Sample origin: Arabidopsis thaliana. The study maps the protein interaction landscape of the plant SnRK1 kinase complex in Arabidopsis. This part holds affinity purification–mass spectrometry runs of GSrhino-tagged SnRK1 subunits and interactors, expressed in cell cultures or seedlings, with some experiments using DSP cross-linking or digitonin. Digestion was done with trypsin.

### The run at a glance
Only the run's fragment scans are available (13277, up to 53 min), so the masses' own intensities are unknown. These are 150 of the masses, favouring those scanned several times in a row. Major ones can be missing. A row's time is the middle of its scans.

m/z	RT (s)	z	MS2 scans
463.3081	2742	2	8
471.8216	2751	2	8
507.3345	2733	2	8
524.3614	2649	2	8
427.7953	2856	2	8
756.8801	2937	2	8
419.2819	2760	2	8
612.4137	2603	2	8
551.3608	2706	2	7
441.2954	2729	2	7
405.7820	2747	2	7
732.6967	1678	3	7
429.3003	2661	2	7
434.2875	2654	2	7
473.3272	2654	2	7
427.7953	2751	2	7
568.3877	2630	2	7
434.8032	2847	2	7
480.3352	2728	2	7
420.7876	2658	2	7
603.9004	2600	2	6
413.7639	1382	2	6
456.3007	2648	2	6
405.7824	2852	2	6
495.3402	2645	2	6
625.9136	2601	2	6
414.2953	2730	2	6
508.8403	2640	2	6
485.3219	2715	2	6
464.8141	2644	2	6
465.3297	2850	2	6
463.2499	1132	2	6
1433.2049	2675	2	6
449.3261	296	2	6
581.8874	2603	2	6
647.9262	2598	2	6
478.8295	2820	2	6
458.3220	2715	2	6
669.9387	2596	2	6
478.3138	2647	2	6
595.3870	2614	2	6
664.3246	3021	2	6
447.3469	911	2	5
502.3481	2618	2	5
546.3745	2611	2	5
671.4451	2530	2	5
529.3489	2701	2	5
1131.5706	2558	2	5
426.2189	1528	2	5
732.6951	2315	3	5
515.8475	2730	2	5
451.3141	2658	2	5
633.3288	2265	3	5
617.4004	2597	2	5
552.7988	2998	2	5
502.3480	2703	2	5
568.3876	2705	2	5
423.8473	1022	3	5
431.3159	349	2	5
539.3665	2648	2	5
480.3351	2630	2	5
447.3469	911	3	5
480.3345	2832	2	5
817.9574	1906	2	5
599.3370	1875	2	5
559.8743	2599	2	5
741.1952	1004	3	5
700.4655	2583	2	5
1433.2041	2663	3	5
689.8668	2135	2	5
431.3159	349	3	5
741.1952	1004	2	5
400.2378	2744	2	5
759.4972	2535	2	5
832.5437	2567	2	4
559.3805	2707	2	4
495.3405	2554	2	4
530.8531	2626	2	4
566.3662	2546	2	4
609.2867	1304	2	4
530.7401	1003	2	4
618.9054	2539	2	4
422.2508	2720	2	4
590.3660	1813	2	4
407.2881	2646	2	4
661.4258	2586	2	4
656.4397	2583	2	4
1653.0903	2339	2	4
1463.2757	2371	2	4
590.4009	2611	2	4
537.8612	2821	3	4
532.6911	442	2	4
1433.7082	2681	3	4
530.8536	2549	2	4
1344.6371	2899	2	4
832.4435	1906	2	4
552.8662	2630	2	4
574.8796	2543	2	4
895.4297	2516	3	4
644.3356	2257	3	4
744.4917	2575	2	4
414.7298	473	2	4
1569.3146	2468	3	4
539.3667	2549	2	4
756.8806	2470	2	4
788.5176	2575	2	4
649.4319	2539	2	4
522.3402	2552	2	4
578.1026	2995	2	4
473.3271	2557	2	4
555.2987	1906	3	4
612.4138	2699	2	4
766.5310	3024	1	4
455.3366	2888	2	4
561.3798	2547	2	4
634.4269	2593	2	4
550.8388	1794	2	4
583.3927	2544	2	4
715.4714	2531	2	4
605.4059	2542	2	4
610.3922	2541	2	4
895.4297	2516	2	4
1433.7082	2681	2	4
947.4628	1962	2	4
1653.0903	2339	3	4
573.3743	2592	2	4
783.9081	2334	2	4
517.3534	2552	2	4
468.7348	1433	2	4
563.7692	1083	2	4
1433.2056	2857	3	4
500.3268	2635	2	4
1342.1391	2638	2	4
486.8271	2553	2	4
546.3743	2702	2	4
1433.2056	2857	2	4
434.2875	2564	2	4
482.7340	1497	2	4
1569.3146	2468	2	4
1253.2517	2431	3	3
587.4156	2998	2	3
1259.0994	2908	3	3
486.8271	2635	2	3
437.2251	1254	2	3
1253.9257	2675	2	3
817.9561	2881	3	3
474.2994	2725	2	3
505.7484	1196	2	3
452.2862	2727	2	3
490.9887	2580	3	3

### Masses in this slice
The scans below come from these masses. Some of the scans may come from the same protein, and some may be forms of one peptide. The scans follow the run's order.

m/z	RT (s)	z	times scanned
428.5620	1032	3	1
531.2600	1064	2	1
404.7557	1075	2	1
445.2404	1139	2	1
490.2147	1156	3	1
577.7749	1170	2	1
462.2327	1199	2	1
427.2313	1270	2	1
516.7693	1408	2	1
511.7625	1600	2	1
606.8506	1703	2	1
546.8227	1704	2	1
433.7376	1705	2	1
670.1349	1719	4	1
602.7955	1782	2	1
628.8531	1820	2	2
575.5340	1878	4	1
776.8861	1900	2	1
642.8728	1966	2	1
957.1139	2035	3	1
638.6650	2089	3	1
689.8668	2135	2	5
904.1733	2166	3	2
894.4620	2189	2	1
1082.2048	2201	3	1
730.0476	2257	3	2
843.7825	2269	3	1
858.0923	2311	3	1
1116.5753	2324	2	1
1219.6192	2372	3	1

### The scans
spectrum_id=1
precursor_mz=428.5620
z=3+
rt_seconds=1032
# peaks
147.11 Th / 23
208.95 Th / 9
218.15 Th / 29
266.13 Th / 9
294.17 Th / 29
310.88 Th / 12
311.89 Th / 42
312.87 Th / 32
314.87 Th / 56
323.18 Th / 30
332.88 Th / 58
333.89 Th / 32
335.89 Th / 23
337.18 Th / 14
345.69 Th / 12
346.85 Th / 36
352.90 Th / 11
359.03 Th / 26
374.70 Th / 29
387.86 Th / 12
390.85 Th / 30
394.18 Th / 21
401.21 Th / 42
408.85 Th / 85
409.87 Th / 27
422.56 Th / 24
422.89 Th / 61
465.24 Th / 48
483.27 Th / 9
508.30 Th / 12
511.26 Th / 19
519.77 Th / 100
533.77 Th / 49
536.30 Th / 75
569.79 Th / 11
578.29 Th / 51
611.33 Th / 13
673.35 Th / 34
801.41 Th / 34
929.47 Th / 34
Fragment matches: y1 (147.11), y2 (218.15), y4 (483.27), y5 (611.33), y6^2 (374.70), b2 (294.17), b4 (536.30), b5 (673.35), b5^2 (337.18), b6 (801.41), b6^2 (401.21), b7 (929.47), b7^2 (465.24), b8^2 (533.77), a4 (508.30), prec-H2O^3 (422.56), prec-NH3^3 (422.89), internal HQ (266.13), internal HQQ (394.18)
Best match: RHLEHQQHAK 0.99

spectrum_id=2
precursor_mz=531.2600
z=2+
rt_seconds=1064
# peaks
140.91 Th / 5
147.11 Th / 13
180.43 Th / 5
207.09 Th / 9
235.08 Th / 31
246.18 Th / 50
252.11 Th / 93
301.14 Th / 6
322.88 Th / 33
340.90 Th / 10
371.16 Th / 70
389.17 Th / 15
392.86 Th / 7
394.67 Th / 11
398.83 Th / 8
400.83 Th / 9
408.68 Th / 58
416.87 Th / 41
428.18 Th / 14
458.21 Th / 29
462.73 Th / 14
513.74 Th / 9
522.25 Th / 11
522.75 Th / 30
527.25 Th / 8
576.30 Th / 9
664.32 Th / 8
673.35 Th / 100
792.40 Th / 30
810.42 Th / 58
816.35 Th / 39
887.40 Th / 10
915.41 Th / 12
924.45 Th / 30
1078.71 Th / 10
Fragment matches: y1 (147.11), y2 (246.18), y5 (576.30), y6 (673.35), y7 (810.42), y8 (924.45), y8^2 (462.73), b2 (252.11), b3 (389.17), b7 (816.35), b7^2 (408.68), b8 (915.41), b8^2 (458.21), y7-H2O (792.40), b2-NH3 (235.08), b3-H2O (371.16), prec-H2O^2 (522.25), prec-NH3^2 (522.75), internal PSNE (428.18), internal PSNEV (527.25)
Best match: HNHPSNEVK 0.99

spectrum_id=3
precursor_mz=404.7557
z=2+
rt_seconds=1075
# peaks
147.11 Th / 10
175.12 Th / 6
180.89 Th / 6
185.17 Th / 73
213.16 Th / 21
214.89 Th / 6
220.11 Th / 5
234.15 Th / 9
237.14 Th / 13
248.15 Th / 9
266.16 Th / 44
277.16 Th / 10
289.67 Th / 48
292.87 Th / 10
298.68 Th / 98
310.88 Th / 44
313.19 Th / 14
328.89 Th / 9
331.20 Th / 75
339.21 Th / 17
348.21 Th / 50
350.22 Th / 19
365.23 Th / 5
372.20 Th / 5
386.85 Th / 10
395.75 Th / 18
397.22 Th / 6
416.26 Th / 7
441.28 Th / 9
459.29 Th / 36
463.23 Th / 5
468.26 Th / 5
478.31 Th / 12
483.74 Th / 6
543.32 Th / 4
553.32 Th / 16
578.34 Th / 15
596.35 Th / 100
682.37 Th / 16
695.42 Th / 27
Fragment matches: y1 (147.11), y2 (234.15), y3 (331.20), y4 (459.29), y5 (596.35), y5^2 (298.68), y6 (695.42), y6^2 (348.21), b2 (213.16), b3 (350.22), b4 (478.31), y3-H2O (313.19), y4-H2O (441.28), y5-H2O (578.34), y5-H2O^2 (289.67), y6-H2O^2 (339.21), a2 (185.17), prec-H2O^2 (395.75), internal VH (237.14), internal HK (266.16), internal VHK (365.23)
Best match: IVHKPSK 0.99

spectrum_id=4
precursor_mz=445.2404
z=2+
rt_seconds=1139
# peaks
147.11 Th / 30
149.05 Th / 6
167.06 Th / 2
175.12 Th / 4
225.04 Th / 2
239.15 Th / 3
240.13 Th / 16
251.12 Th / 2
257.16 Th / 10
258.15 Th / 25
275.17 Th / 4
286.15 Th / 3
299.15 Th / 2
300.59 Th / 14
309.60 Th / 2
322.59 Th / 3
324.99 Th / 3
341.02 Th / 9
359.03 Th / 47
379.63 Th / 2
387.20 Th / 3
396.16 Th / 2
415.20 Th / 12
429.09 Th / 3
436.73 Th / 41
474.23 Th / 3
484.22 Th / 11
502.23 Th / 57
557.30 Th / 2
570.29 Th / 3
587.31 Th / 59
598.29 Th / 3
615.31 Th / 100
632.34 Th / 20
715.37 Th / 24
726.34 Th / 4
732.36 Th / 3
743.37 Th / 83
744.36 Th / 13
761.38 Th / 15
Fragment matches: y1 (147.11), y2 (275.17), b2 (286.15), b3 (415.20), b4 (502.23), b5 (615.31), b6 (743.37), y2-H2O (257.16), y2-NH3 (258.15), b4-H2O (484.22), b5-NH3 (598.29), b5-H2O^2 (299.15), b6-NH3 (726.34), a3 (387.20), a4 (474.23), a5 (587.31), a6 (715.37), prec-NH3^2 (436.73)
Best match: REESLQK 0.98

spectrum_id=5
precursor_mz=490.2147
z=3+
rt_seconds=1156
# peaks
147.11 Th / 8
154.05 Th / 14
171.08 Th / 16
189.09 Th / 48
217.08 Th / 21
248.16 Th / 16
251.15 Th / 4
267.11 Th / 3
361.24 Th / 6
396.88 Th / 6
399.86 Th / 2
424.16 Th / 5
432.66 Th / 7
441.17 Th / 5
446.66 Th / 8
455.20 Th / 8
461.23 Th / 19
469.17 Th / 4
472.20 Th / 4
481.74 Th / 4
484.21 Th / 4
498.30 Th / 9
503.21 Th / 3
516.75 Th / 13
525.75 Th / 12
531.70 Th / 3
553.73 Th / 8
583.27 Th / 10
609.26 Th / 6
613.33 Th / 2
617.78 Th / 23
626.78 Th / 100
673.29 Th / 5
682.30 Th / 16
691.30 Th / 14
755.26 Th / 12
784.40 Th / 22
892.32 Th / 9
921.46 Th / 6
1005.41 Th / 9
Fragment matches: y1 (147.11), y2 (248.16), y3 (361.24), y4 (498.30), y5 (613.33), y7 (784.40), y8 (921.46), y8^2 (461.23), y9^2 (525.75), y10^2 (583.27), y11^2 (626.78), y12^2 (691.30), b2 (217.08), y9-H2O^2 (516.75), y11-H2O^2 (617.78), y12-H2O^2 (682.30), a2 (189.09), prec-H2O^3 (484.21), internal HL (251.15), internal EH (267.11), internal HGND (424.16), internal SDEH (469.17)
Best match: SESDEHGNDHLTK 0.99

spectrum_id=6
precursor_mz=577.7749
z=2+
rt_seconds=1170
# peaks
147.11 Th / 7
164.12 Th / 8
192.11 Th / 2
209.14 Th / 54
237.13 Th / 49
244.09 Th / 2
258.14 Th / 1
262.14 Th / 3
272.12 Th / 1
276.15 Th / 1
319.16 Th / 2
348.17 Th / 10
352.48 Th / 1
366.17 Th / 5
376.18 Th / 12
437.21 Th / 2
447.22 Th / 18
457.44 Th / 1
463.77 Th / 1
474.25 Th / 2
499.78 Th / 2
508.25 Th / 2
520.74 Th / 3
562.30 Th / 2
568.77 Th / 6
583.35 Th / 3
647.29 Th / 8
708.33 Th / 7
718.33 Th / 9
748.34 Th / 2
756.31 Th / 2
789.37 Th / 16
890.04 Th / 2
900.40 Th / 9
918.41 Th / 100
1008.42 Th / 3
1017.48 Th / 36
Fragment matches: y1 (147.11), y2 (262.14), y3 (319.16), y4 (376.18), y5 (447.22), y7 (647.29), y8 (718.33), y9 (789.37), y10 (918.41), y11 (1017.48), b2 (237.13), b3 (366.17), b4 (437.21), b5 (508.25), b7 (708.33), b11 (1008.42), y10-H2O (900.40), b3-H2O (348.17), a2 (209.14), prec-H2O^2 (568.77), internal EAA (272.12)
Best match: HVEAAAEAGGDK 0.99

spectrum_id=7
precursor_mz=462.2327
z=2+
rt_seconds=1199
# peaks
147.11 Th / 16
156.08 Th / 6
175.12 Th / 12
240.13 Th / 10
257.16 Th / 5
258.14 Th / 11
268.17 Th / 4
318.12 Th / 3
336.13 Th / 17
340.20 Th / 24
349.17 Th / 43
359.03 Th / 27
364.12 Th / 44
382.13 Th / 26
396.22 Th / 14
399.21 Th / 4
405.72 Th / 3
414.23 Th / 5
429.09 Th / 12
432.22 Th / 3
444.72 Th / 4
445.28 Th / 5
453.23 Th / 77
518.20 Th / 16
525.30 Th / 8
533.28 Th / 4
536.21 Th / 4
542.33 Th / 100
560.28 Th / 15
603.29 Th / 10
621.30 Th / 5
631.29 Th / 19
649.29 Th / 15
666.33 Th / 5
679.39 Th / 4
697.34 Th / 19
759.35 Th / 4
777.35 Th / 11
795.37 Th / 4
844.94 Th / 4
Fragment matches: y1 (147.11), y4 (445.28), y5 (542.33), y6 (679.39), y6^2 (340.20), b3 (382.13), b5 (536.21), b6 (649.29), b7 (777.35), y2-H2O (257.16), y2-NH3 (258.14), y5-NH3 (525.30), b3-H2O (364.12), b5-H2O (518.20), b6-H2O (631.29), a6 (621.30), prec-H2O^2 (453.23), internal PGL (268.17), internal PGLQ (396.22)
Best match: EDHPGLQK 0.99

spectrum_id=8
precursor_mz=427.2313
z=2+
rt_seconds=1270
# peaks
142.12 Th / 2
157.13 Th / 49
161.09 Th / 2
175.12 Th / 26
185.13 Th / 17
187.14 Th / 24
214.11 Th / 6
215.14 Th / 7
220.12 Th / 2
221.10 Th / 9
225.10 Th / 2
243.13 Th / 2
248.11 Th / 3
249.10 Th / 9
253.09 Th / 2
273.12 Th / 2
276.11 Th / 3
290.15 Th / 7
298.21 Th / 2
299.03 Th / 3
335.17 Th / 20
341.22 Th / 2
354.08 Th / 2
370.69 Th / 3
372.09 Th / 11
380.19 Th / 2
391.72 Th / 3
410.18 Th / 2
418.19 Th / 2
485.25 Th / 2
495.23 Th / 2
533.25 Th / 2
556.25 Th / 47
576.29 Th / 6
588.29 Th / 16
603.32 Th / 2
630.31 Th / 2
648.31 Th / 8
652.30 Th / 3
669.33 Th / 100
Fragment matches: y1 (175.12), y2 (290.15), y4 (556.25), y5 (669.33), y5^2 (335.17), b2 (185.13), b3 (298.21), y2-NH3 (273.12), y3-NH3 (410.18), y5-NH3 (652.30), a2 (157.13), internal LE-CO (215.14), internal HD-CO (225.10), internal LE (243.13), internal HD (253.09)
Best match: AILEHDR 0.95

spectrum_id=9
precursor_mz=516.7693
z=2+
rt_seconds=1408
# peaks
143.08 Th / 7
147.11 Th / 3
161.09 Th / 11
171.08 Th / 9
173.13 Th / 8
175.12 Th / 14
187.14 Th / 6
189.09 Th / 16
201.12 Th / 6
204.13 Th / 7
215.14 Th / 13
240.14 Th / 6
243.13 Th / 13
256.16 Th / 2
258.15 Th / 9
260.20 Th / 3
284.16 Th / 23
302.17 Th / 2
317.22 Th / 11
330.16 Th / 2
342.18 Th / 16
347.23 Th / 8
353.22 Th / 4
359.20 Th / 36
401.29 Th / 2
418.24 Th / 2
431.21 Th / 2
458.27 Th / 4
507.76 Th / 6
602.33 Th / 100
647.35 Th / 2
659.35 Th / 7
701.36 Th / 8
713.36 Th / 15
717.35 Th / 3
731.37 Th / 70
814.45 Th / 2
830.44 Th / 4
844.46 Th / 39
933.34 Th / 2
Fragment matches: y1 (175.12), y3 (359.20), y4 (458.27), y5^2 (258.15), y6 (602.33), y7 (731.37), y8 (844.46), b2 (189.09), b3 (302.17), b4 (431.21), y3-NH3 (342.18), y7-H2O (713.36), b2-H2O (171.08), b3-H2O (284.16), a2 (161.09), prec-H2O^2 (507.76), internal TL-CO (187.14), internal TL (215.14), internal LE (243.13), internal LES (330.16)
Best match: STLESGVPSR 0.99

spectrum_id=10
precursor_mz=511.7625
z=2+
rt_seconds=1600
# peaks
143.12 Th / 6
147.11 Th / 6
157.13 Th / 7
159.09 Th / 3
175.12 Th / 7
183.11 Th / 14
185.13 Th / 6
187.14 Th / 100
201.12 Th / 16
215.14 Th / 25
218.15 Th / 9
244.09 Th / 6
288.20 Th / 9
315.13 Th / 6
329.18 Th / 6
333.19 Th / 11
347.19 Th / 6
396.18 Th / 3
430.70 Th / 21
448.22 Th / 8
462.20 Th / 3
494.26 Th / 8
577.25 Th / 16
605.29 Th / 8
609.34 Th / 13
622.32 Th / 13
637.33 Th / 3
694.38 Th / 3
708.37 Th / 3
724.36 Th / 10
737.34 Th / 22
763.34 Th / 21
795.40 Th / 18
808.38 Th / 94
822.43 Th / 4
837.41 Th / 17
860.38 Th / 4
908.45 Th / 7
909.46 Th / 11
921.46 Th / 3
Fragment matches: y1 (147.11), y2 (218.15), y3 (347.19), y4 (494.26), y5 (622.32), y6 (737.34), y7 (808.38), y8 (921.46), b2 (215.14), y2-NH3 (201.12), y3-H2O (329.18), y5-NH3 (605.29), y7-NH3^2 (396.18), a2 (187.14), internal LA-CO (157.13), internal LA (185.13), internal DQ (244.09), internal ADQ (315.13), internal ADQF (462.20)
Best match: TLADQFEAK 0.99

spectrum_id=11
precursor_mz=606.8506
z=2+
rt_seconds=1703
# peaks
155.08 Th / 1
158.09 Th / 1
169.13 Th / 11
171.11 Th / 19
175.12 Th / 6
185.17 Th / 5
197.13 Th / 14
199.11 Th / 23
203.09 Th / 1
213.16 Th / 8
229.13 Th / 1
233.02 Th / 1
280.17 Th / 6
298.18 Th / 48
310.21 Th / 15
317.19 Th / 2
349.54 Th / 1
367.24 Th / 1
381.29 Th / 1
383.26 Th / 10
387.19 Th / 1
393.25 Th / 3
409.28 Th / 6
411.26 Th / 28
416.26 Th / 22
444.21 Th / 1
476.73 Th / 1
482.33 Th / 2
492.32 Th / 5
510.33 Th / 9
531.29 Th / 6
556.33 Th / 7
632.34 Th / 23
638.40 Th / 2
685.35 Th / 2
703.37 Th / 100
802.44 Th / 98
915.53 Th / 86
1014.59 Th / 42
Fragment matches: y1 (175.12), y3 (317.19), y4 (416.26), y5 (531.29), y6 (632.34), y7 (703.37), y8 (802.44), y9 (915.53), y10 (1014.59), y11^2 (556.33), b2 (199.11), b3 (298.18), b4 (411.26), b5 (510.33), y1-NH3 (158.09), y2-NH3 (229.13), b3-H2O (280.17), b4-H2O (393.25), b5-H2O (492.32), a2 (171.11), a4 (383.26), a5 (482.33), internal PV-CO (169.13), internal VL-CO (185.17), internal PV (197.13), internal VL (213.16), internal PVL (310.21), internal VATD (387.19), internal PVLV (409.28)
Best match: TPVLVATDVAAR 0.99

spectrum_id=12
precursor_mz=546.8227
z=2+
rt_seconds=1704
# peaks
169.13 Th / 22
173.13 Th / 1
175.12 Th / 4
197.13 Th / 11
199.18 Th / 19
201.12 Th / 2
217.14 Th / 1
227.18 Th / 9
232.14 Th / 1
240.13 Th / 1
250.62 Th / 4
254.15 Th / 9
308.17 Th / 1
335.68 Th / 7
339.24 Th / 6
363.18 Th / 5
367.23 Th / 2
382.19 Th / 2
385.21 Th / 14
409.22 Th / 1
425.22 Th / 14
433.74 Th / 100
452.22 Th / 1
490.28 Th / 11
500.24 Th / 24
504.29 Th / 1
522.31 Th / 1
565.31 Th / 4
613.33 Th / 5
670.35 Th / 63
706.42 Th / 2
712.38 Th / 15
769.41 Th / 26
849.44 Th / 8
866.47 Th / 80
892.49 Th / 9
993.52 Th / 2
Fragment matches: y1 (175.12), y2 (232.14), y3 (363.18), y4 (500.24), y5 (613.33), y6 (670.35), y6^2 (335.68), y7 (769.41), y7^2 (385.21), y8 (866.47), y8^2 (433.74), y9^2 (490.28), b2 (227.18), y8-NH3 (849.44), y8-NH3^2 (425.22), a2 (199.18), internal PV-CO (169.13), internal PV (197.13), internal PVG (254.15), internal GIH (308.17), internal LPVG (367.23), internal IHM (382.19), internal PVGIH (504.29)
Best match: ILPVGIHMGR 0.99

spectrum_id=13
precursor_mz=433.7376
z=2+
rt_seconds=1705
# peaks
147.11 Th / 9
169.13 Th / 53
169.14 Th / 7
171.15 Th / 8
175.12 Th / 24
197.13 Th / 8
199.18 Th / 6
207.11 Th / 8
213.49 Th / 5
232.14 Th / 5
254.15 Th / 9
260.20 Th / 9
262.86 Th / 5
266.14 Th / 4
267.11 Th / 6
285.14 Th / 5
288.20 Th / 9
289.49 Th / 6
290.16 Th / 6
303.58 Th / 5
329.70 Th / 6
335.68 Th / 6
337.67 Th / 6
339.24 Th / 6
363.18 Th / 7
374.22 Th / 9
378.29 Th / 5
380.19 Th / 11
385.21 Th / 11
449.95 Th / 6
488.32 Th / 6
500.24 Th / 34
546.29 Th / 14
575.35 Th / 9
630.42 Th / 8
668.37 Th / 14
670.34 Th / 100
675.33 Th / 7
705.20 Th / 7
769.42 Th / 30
Compared with scan 12, the neutral mass is about 226.17 Da lighter. Shared peaks include that scan's y1, y2, y3, y4, y6, y6^2, y7 and y7^2.
Fragment matches: y1 (175.12), y2 (232.14), y3 (363.18), y4 (500.24), y6 (670.34), y6^2 (335.68), y7 (769.42), y7^2 (385.21), b2 (197.13), b3 (254.15), a2 (169.13)
Best match: PVGIHMGR 0.99

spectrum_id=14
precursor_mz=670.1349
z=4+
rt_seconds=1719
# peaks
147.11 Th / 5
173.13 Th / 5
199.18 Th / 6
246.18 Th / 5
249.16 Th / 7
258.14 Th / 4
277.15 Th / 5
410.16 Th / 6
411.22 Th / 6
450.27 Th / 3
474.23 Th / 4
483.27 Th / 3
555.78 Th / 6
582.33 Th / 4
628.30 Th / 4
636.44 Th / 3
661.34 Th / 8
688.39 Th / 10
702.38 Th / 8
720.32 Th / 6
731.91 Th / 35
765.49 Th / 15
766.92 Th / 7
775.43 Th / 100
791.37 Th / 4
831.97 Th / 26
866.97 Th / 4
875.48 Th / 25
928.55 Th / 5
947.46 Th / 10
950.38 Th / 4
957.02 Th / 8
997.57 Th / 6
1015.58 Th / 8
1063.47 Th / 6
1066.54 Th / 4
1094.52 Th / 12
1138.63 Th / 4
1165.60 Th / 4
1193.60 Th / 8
Fragment matches: y1 (147.11), y4 (483.27), y5 (582.33), y12^2 (688.39), y13^2 (731.91), y14^2 (775.43), y15^2 (831.97), y16^2 (875.48), y17^2 (957.02), b6 (636.44), b7 (765.49), b8 (928.55), b9 (1015.58), y2-NH3 (258.14), y14-NH3^2 (766.92), y16-NH3^2 (866.97), b9-H2O (997.57), a2 (199.18), internal PALE (411.22)
Best match: LLKPALEYSLSSTRPPQTLVAHQK 0.90

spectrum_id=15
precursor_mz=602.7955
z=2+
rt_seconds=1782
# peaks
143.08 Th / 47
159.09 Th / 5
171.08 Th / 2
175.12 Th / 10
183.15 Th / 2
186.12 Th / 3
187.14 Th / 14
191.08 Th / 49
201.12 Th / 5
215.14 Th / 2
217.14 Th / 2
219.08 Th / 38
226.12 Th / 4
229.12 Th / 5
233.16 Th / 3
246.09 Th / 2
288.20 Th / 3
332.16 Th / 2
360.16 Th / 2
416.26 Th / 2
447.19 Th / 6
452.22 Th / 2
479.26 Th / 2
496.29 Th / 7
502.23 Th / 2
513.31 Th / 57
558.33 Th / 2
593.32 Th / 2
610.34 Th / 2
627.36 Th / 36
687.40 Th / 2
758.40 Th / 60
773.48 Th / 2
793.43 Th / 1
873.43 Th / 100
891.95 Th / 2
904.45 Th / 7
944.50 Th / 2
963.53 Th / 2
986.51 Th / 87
Fragment matches: y1 (175.12), y2 (288.20), y3 (416.26), y4 (513.31), y5 (627.36), y6 (758.40), y7 (873.43), y8 (986.51), b2 (219.08), b3 (332.16), b4 (447.19), y4-NH3 (496.29), y5-NH3 (610.34), a2 (191.08), internal LD-CO (201.12), internal PQ (226.12), internal LD (229.12), internal MN (246.09), internal MLD (360.16)
Best match: SMLDMNPQLR 0.99

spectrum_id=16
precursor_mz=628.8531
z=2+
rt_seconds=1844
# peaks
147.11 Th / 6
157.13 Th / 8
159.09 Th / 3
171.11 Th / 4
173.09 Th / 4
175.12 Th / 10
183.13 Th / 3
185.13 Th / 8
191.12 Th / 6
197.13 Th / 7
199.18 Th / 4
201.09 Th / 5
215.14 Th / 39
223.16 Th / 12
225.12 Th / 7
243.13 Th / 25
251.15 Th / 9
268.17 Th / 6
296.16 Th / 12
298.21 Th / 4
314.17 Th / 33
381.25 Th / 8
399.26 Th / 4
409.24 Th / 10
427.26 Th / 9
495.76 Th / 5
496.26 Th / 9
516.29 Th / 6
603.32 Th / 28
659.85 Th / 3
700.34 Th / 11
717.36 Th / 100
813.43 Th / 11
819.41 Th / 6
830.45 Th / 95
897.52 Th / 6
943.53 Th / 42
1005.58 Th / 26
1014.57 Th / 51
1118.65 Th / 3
Fragment matches: y1 (175.12), y4 (516.29), y5 (603.32), y6 (717.36), y7 (830.45), y8 (943.53), y9 (1014.57), b2 (243.13), b3 (314.17), b4 (427.26), y6-NH3 (700.34), y7-NH3 (813.43), b2-H2O (225.12), b3-H2O (296.16), b4-H2O (409.24), a2 (215.14), a4 (399.26), internal LA-CO (157.13), internal LA (185.13), internal LAL (298.21)
Best match: ELALLNSNNLR 0.99

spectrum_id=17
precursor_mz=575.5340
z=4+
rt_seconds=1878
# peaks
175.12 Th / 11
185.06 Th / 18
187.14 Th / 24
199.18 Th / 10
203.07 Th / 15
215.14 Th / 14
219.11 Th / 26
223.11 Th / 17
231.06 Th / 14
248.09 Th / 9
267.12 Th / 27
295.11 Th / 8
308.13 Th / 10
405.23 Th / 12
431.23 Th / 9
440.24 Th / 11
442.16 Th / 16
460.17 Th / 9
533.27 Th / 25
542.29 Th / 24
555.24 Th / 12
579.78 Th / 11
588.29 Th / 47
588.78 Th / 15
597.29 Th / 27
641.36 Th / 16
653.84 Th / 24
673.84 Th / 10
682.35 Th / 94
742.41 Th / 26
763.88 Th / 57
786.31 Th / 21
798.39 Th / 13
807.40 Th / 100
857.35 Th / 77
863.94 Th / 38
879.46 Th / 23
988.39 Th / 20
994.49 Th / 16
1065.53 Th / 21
Fragment matches: y1 (175.12), y3 (405.23), y4 (542.29), y5 (641.36), y6 (742.41), y7 (879.46), y7^2 (440.24), y8 (994.49), y9 (1065.53), y9^2 (533.27), y10^2 (597.29), y11^2 (653.84), y12^2 (682.35), y13^2 (763.88), y14^2 (807.40), y15^2 (863.94), b2 (231.06), b4 (460.17), y7-H2O^2 (431.23), y10-H2O^2 (588.29), y10-NH3^2 (588.78), y12-NH3^2 (673.84), y14-H2O^2 (798.39), b4-H2O (442.16), b5-H2O (555.24), a2 (203.07), internal TL-CO (187.14), internal TL (215.14), internal SYG (308.13)
Best match: DDQTLLSYGLQADHTVHMVR 0.99

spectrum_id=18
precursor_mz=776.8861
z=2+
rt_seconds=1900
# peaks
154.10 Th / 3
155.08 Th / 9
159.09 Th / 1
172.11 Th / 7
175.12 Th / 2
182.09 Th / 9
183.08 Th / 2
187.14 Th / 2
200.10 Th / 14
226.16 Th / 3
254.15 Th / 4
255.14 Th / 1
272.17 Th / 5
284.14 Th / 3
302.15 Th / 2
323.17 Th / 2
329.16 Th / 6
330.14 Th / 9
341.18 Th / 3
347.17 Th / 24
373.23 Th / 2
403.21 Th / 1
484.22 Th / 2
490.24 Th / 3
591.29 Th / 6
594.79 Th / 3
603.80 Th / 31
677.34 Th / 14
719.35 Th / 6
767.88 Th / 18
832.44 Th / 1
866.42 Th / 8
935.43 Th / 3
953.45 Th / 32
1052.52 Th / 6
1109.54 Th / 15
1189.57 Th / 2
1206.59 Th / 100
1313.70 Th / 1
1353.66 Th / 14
Fragment matches: y1 (175.12), y2 (272.17), y3 (403.21), y4 (490.24), y5 (591.29), y6 (719.35), y7 (866.42), y8 (953.45), y9 (1052.52), y10 (1109.54), y11 (1206.59), y11^2 (603.80), y12 (1353.66), y12^2 (677.34), b2 (200.10), b3 (347.17), y2-NH3 (255.14), y8-H2O (935.43), y11-NH3 (1189.57), y11-H2O^2 (594.79), b2-H2O (182.09), b2-NH3 (183.08), b3-H2O (329.16), b3-NH3 (330.14), b5-NH3 (484.22), a2 (172.11), prec-H2O^2 (767.88), internal PG (155.08), internal PGV (254.15), internal FPG (302.15), internal PGVS (341.18)
Best match: QAFPGVSFQTSMPR 0.99

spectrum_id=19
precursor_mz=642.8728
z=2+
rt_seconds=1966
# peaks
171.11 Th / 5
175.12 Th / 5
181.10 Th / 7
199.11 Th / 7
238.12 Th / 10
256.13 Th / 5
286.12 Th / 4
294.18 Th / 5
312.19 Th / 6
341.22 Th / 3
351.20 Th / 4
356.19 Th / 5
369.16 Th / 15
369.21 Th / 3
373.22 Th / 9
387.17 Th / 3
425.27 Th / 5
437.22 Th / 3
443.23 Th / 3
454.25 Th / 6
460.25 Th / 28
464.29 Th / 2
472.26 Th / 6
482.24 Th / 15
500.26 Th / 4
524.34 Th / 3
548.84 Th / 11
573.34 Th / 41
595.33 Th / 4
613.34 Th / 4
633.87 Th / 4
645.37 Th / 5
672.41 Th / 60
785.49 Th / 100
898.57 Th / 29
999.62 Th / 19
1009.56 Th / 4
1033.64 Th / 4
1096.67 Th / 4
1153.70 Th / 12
Fragment matches: y1 (175.12), y3 (373.22), y4 (460.25), y5 (573.34), y6 (672.41), y7 (785.49), y8 (898.57), y9 (999.62), y10 (1096.67), y10^2 (548.84), y11 (1153.70), b3 (286.12), b4 (387.17), b5 (500.26), b6 (613.34), y3-NH3 (356.19), b4-H2O (369.16), b5-H2O (482.24), b6-H2O (595.33), a5 (472.26), prec-H2O^2 (633.87), internal PT-CO (171.11), internal PT-H2O (181.10), internal PT (199.11), internal GPT-H2O (238.12), internal GPT (256.13), internal PTI-H2O (294.18), internal PTI (312.19), internal GPTI (369.21), internal PTIL (425.27), internal PTILV (524.34)
Best match: MGPTILVLSPTR 0.99

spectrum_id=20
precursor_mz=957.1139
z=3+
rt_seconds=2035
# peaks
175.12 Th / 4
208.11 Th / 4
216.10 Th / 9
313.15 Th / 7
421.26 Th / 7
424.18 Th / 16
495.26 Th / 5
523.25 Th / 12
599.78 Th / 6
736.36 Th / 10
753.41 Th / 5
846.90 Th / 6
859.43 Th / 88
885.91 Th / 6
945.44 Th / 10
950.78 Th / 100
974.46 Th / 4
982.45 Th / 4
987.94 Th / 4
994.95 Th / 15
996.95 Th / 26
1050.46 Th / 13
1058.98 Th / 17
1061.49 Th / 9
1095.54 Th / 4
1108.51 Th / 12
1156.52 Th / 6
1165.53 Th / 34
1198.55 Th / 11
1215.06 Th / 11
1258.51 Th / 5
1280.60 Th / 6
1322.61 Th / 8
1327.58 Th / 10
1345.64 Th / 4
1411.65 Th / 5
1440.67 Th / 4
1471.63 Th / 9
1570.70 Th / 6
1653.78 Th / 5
Fragment matches: y1 (175.12), y3 (421.26), y7 (859.43), y8 (974.46), y9 (1061.49), y10 (1198.55), y10^2 (599.78), y11 (1327.58), y12 (1440.67), y15^2 (885.91), y17^2 (994.95), y18^2 (1058.98), y19^2 (1108.51), y20^2 (1165.53), y21^2 (1215.06), y23^2 (1322.61), b3 (313.15), y18-NH3^2 (1050.46), y20-H2O^2 (1156.52), b2-H2O (208.11), b4-NH3 (424.18), b5-NH3 (523.25), b7-NH3 (736.36), b12-H2O (1280.60), b13-H2O (1411.65), b15-H2O (1653.78), b18-H2O^2 (996.95), internal SQ (216.10)
Best match: QPSQVNVQSMAQMIEHSDPPEDVFR 0.99

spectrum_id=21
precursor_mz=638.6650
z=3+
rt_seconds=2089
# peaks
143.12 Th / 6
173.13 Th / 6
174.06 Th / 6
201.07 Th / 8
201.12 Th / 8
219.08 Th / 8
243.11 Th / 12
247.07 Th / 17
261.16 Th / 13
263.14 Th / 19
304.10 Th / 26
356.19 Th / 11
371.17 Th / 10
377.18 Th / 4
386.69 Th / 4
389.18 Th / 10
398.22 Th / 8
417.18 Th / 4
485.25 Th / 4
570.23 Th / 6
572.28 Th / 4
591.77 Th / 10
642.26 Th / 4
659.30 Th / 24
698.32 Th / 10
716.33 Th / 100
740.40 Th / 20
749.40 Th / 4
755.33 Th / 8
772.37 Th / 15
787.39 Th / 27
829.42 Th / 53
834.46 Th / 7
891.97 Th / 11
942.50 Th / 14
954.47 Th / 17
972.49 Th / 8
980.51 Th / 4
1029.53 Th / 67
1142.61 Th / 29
Fragment matches: y2 (261.16), y3 (398.22), y4 (485.25), y5 (572.28), y7 (716.33), y8 (829.42), y9 (942.50), y10 (1029.53), y11 (1142.61), y14^2 (749.40), y16^2 (834.46), y17^2 (891.97), b2 (247.07), b3 (304.10), b4 (417.18), b7 (772.37), b9 (972.49), y7-H2O (698.32), y14-H2O^2 (740.40), b6-NH3 (642.26), b7-NH3 (755.33), b9-H2O (954.47), a2 (219.08), a4 (389.18), internal IS-CO (173.13), internal IS (201.12), internal QN (243.11), internal IQN (356.19)
Best match: MDGIQNLISLIGSSSHNK 0.99

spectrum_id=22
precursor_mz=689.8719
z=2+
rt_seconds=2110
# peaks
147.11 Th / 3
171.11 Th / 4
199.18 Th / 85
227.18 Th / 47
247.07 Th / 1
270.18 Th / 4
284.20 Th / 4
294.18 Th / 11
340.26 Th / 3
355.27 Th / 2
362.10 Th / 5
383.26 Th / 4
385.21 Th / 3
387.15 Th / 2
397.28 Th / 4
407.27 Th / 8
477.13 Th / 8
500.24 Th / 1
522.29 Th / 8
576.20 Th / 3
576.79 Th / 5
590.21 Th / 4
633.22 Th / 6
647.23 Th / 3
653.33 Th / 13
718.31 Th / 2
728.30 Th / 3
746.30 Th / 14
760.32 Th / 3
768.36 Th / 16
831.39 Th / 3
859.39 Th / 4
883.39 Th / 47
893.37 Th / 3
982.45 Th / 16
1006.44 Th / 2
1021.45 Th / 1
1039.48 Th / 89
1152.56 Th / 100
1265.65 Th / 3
Fragment matches: y1 (147.11), y2 (294.18), y3 (407.27), y4 (522.29), y5 (653.33), y6 (768.36), y7 (883.39), y8 (982.45), y9 (1039.48), y10 (1152.56), y10^2 (576.79), y11 (1265.65), b2 (227.18), b3 (340.26), b4 (397.28), a2 (199.18), internal LG (171.11), internal DM (247.07), internal LGV (270.18), internal ILG (284.20), internal DDM (362.10), internal ILGV (383.26), internal LGVD (385.21), internal GVDD (387.15), internal DDMD (477.13)
Best match: IILGVDDMDIFK 0.50 or LILGVDDMDIFK 0.50
I/L variants: identical fragment masses.

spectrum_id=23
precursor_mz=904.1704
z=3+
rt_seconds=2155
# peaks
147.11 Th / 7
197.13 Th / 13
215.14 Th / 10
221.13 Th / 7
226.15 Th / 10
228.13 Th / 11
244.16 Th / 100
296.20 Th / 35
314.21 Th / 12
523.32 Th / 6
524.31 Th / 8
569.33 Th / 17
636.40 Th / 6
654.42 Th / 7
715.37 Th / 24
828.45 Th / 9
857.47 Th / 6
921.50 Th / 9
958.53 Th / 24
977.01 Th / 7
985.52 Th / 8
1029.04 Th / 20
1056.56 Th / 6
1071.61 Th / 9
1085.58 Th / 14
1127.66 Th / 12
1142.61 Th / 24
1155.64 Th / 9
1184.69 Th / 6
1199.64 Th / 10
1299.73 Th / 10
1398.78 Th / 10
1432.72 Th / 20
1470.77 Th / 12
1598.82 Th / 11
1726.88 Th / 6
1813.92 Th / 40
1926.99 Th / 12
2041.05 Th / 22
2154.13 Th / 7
Fragment matches: y1 (147.11), y2 (244.16), y5 (569.33), y9 (958.53), y10 (1071.61), y11 (1184.69), y12 (1299.73), y13 (1398.78), y16^2 (857.47), y17^2 (921.50), y18^2 (985.52), y19^2 (1029.04), y20^2 (1085.58), y21^2 (1142.61), b2 (215.14), b3 (314.21), b6 (654.42), y2-H2O (226.15), y18-NH3^2 (977.01), b2-H2O (197.13), b3-H2O (296.20), b5-H2O (523.32), b5-NH3 (524.31), b6-H2O (636.40), internal LN (228.13)
Best match: LTVLNLSQQSDIVDLLGGFKPIDPK 0.99

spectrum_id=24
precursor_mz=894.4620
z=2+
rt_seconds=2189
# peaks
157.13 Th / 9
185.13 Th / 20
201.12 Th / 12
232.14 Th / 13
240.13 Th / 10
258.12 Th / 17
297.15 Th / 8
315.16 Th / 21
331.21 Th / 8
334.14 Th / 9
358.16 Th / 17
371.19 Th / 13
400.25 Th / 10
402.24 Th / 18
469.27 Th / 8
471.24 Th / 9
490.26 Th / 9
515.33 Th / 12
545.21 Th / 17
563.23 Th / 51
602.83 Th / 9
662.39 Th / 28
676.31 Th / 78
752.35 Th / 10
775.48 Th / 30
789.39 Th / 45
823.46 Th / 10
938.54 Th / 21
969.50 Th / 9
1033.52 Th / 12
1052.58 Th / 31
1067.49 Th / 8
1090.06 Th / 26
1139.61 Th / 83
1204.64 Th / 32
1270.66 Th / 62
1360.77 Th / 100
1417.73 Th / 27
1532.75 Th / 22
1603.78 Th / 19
Fragment matches: y2 (232.14), y3 (331.21), y4 (402.24), y5 (515.33), y6 (662.39), y7 (775.48), y8 (938.54), y9 (1052.58), y10 (1139.61), y11 (1270.66), y12 (1417.73), y13 (1532.75), y14 (1603.78), b2 (185.13), b4 (371.19), a2 (157.13), internal ADF (334.14)
Best match: LAADFMSNYIFLAVGR 0.99

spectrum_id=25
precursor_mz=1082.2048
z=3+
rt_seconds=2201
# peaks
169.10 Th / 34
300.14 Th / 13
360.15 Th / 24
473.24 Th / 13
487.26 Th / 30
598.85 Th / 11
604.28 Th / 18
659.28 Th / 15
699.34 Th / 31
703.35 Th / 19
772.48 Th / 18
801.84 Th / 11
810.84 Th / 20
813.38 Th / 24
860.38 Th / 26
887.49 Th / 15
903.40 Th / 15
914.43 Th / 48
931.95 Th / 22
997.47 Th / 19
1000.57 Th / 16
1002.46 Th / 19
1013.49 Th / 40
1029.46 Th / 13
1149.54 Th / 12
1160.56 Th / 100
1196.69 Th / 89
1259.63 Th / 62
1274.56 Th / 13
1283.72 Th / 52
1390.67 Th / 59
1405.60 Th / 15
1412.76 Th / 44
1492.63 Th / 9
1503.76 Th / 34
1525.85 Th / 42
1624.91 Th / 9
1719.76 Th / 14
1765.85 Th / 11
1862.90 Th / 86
Fragment matches: y8 (772.48), y9 (887.49), y10 (1000.57), y12 (1196.69), y12^2 (598.85), y13 (1283.72), y14 (1412.76), y15 (1525.85), y16 (1624.91), b10 (1029.46), b13 (1274.56), b14 (1405.60), b15 (1492.63), b16^2 (810.84), b17 (1719.76), b17^2 (860.38), b16-H2O^2 (801.84)
Best match: GQGSDDRVDVSSAMSQVLESPVLDGLLAGVSR 0.90

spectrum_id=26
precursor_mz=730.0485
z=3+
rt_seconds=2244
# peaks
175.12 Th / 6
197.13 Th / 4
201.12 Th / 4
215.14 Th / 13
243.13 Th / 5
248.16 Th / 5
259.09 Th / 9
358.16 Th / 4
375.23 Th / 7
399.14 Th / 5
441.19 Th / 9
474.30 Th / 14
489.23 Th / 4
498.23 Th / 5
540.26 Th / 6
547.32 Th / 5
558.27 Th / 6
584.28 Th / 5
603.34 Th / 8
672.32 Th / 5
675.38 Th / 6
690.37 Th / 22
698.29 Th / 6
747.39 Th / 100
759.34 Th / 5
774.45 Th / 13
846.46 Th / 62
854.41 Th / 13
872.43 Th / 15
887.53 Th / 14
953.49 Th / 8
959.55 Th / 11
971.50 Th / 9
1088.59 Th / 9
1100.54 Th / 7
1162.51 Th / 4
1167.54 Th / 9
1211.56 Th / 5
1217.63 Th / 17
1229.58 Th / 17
Fragment matches: y1 (175.12), y3 (375.23), y4 (474.30), y5 (603.34), y6 (690.37), y7 (747.39), y8 (846.46), y9 (959.55), y10 (1088.59), y11 (1217.63), b2 (243.13), b5 (558.27), b7 (759.34), b8 (872.43), b9 (971.50), b10 (1100.54), b11 (1229.58), b4-H2O (441.19), b5-H2O (540.26), b8-H2O (854.41), b9-H2O (953.49), b11-H2O (1211.56), a2 (215.14), internal SI (201.12), internal EE (259.09), internal VEE (358.16)
Best match: ELTDVSNLVEEIVGSEVSIR 0.99

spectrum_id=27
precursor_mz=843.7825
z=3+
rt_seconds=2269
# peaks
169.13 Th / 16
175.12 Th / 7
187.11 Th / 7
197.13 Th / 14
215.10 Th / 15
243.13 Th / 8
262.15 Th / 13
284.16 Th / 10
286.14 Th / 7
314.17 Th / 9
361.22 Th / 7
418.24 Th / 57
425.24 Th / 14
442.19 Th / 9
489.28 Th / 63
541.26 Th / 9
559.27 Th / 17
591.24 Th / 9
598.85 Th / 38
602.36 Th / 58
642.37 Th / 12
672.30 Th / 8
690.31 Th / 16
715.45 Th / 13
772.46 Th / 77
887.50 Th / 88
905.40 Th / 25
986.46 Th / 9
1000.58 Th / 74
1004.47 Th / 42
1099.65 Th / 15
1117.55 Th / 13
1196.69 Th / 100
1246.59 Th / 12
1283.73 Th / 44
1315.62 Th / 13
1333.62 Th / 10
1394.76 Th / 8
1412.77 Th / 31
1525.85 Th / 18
Relative to scan 25, this peptide measures about 715.27 Da lighter. The peaks in common include scan 25's y8, y9, y10, y12, y12^2, y13, y14 and y15.
Fragment matches: y1 (175.12), y2 (262.15), y3 (361.22), y4 (418.24), y5 (489.28), y6 (602.36), y7 (715.45), y8 (772.46), y9 (887.50), y10 (1000.58), y12 (1196.69), y12^2 (598.85), y13 (1283.73), y13^2 (642.37), y14 (1412.77), y15 (1525.85), b2 (215.10), b3 (314.17), b6 (559.27), b7 (690.31), b9 (905.40), b10 (1004.47), b11 (1117.55), b12 (1246.59), b13 (1333.62), y14-H2O (1394.76), b6-H2O (541.26), b7-H2O (672.30), b10-H2O (986.46), b13-H2O (1315.62), a2 (187.11), internal PV-CO (169.13), internal PV (197.13), internal LE (243.13), internal SPV (284.16), internal LDG (286.14), internal PVLD (425.24)
Best match: VDVSSAMSQVLESPVLDGLLAGVSR 0.99

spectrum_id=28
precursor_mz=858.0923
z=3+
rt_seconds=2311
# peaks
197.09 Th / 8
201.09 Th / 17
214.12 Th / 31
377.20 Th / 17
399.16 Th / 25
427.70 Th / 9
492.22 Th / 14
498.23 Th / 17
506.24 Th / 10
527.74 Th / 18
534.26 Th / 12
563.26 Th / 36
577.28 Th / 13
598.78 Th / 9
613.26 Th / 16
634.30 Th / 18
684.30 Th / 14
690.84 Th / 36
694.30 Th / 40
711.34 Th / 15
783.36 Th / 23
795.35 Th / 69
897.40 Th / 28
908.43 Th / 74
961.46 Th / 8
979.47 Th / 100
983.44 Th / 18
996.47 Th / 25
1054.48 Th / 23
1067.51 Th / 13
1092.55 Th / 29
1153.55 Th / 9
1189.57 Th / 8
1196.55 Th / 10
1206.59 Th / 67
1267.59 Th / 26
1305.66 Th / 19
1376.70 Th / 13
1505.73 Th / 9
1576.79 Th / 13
Fragment matches: y3 (377.20), y4 (506.24), y5 (563.26), y6 (694.30), y7 (795.35), y8 (908.43), y9 (979.47), y10 (1092.55), y11 (1206.59), y12 (1305.66), y13 (1376.70), y14 (1505.73), y15 (1576.79), b2 (214.12), b6 (711.34), b8 (897.40), b9 (996.47), b10 (1067.51), b11 (1196.55), b12 (1267.59), y9-H2O (961.46), y11-NH3 (1189.57), b2-NH3 (197.09), internal AE (201.09), internal PWD (399.16), internal PWDV (498.23), internal PWDVD (613.26), internal PWDVDA (684.30)
Best match: VNPWDVDAVAEAVNLALTMGETEK 0.99

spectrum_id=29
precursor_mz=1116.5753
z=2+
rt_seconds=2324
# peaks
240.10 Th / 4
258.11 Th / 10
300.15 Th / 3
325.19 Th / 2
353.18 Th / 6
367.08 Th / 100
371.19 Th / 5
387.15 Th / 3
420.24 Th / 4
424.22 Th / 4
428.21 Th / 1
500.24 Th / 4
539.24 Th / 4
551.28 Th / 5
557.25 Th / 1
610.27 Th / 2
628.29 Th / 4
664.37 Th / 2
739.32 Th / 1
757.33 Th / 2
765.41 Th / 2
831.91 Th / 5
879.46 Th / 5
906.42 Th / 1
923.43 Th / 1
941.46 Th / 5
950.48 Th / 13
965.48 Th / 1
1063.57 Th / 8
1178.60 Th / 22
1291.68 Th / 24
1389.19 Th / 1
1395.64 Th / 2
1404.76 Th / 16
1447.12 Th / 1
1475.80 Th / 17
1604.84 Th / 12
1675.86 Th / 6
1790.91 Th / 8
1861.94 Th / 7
Fragment matches: y4 (420.24), y5 (551.28), y6 (664.37), y7 (765.41), y8 (879.46), y9 (950.48), y10 (1063.57), y11 (1178.60), y12 (1291.68), y13 (1404.76), y14 (1475.80), y15 (1604.84), y17 (1790.91), y18 (1861.94), b2 (258.11), b3 (371.19), b5 (557.25), b6 (628.29), b7 (757.33), b2-H2O (240.10), b3-H2O (353.18), b4-H2O (424.22), b5-H2O (539.24), b6-H2O (610.27), b7-H2O (739.32), internal IAD (300.15), internal ADAE (387.15), internal QIAD (428.21)
Best match: EQIADAEALLDIANTLMSSVK 0.99

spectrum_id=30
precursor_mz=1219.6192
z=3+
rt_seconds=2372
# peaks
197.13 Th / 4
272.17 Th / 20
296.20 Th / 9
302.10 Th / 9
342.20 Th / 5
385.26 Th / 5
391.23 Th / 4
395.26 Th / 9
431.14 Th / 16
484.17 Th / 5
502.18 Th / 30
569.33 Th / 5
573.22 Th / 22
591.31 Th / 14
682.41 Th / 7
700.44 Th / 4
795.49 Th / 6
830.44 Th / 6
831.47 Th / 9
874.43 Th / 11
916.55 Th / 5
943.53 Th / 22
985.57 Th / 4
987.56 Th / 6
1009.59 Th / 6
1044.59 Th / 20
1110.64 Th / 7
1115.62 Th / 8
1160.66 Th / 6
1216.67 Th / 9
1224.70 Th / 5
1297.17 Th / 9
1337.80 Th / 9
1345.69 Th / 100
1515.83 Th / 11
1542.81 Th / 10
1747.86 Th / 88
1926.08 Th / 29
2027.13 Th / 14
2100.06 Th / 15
Fragment matches: y8 (916.55), y10 (1160.66), y15 (1747.86), y15^2 (874.43), y19 (2100.06), y24^2 (1297.17), y25^2 (1345.69), y29^2 (1542.81), b3 (302.10), b4 (431.14), b5 (502.18), b6 (573.22), b5-H2O (484.17), internal PV (197.13), internal PVV (296.20), internal VPPP (391.23), internal PVVV (395.26), internal PPPVAE (591.31)
Best match: (ac)-SGDEAAPVVVPPPVAEPAAIPEDMDLMTALELTLR 0.90

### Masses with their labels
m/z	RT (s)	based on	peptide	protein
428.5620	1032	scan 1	RHLEHQQHAK	AT4g30010/F6G3_40 (Q9SZV4)
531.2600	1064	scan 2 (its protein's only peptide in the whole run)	HNHPSNEVK	LIG1 (rests on one peptide)
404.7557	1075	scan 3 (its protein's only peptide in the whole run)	IVHKPSK	RPL21M (rests on one peptide)
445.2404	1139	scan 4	REESLQK	IMPA2
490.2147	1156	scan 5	SESDEHGNDHLTK	MDN1
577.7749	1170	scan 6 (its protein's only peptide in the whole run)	HVEAAAEAGGDK	ASK3 (or a close relative) (rests on one peptide)
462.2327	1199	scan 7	EDHPGLQK	MDN1
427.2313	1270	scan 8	AILEHDR	Ubiquitin carboxyl-terminal hydrolase 26 (A0A7G2ESJ4)
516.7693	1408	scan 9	STLESGVPSR	-
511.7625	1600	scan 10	TLADQFEAK	RPL19B
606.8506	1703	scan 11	TPVLVATDVAAR	RH14 (or a close relative)
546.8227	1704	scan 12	ILPVGIHMGR	TPS9
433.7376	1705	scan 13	PVGIHMGR	TPS9
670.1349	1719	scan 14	LLKPALEYSLSSTRPPQTLVAHQK	MDN1
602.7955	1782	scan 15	SMLDMNPQLR	DSK2A
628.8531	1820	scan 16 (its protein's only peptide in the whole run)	ELALLNSNNLR	At2g38610 (rests on one peptide)
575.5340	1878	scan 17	DDQTLLSYGLQADHTVHMVR	DSK2A
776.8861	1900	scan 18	QAFPGVSFQTSMPR	Ubiquitin-like domain-containing protein (Q9FH07)
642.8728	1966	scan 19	MGPTILVLSPTR	RH14 (or a close relative)
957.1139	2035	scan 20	QPSQVNVQSMAQMIEHSDPPEDVFR	Ubiquitin-like domain-containing protein (Q9FH07)
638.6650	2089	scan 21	MDGIQNLISLIGSSSHNK	MDN1
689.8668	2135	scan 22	IILGVDDMDIFK (I or L uncertain)	TPS9 (or a close relative)
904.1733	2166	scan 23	LTVLNLSQQSDIVDLLGGFKPIDPK	MDN1
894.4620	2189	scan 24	LAADFMSNYIFLAVGR	RH11
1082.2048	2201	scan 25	GQGSDDRVDVSSAMSQVLESPVLDGLLAGVSR	Ubiquitin-like domain-containing protein (Q9FH07)
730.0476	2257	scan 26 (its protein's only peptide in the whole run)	ELTDVSNLVEEIVGSEVSIR	At4g26870 (rests on one peptide)
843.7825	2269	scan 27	VDVSSAMSQVLESPVLDGLLAGVSR	Ubiquitin-like domain-containing protein (Q9FH07)
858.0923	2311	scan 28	VNPWDVDAVAEAVNLALTMGETEK	TPS9
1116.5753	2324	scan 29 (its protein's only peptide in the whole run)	EQIADAEALLDIANTLMSSVK	NSE4A (rests on one peptide)
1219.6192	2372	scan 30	(ac)-SGDEAAPVVVPPPVAEPAAIPEDMDLMTALELTLR	RPS12A

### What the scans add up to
- Scans 5, 7, 14, 21 and 23: 5 peptides of Midasin (MDN1, A0A1P8AUY4). These scans cover residues 695-719, 2839-2851, 2984-3007, 3156-3173 and 3716-3723 of its 5400 residues.
- Scans 11 and 19: 2 peptides of DEAD-box ATP-dependent RNA helicase 14 (RH14, Q8H136). These scans cover residues 229-240 and 453-464 of its 619 residues. Each could also come from a close relative.
- Scans 12, 13, 22 and 28: 4 peptides of Probable alpha,alpha-trehalose-phosphate synthase [UDP-forming] 9 (TPS9, Q9LRA7). These scans cover residues 301-310, 336-347 and 494-517 of its 867 residues. 1 of the peptides could also come from a close relative.
- Scans 15 and 17: 2 peptides of Ubiquitin domain-containing protein DSK2a (DSK2A, Q9SII9). These scans cover residues 69-88 and 403-412 of its 538 residues.
- Scans 18, 20, 25 and 27: 4 peptides of Ubiquitin-like domain-containing protein (Q9FH07). These scans cover residues 239-252, 713-744 and 833-857 of its 902 residues.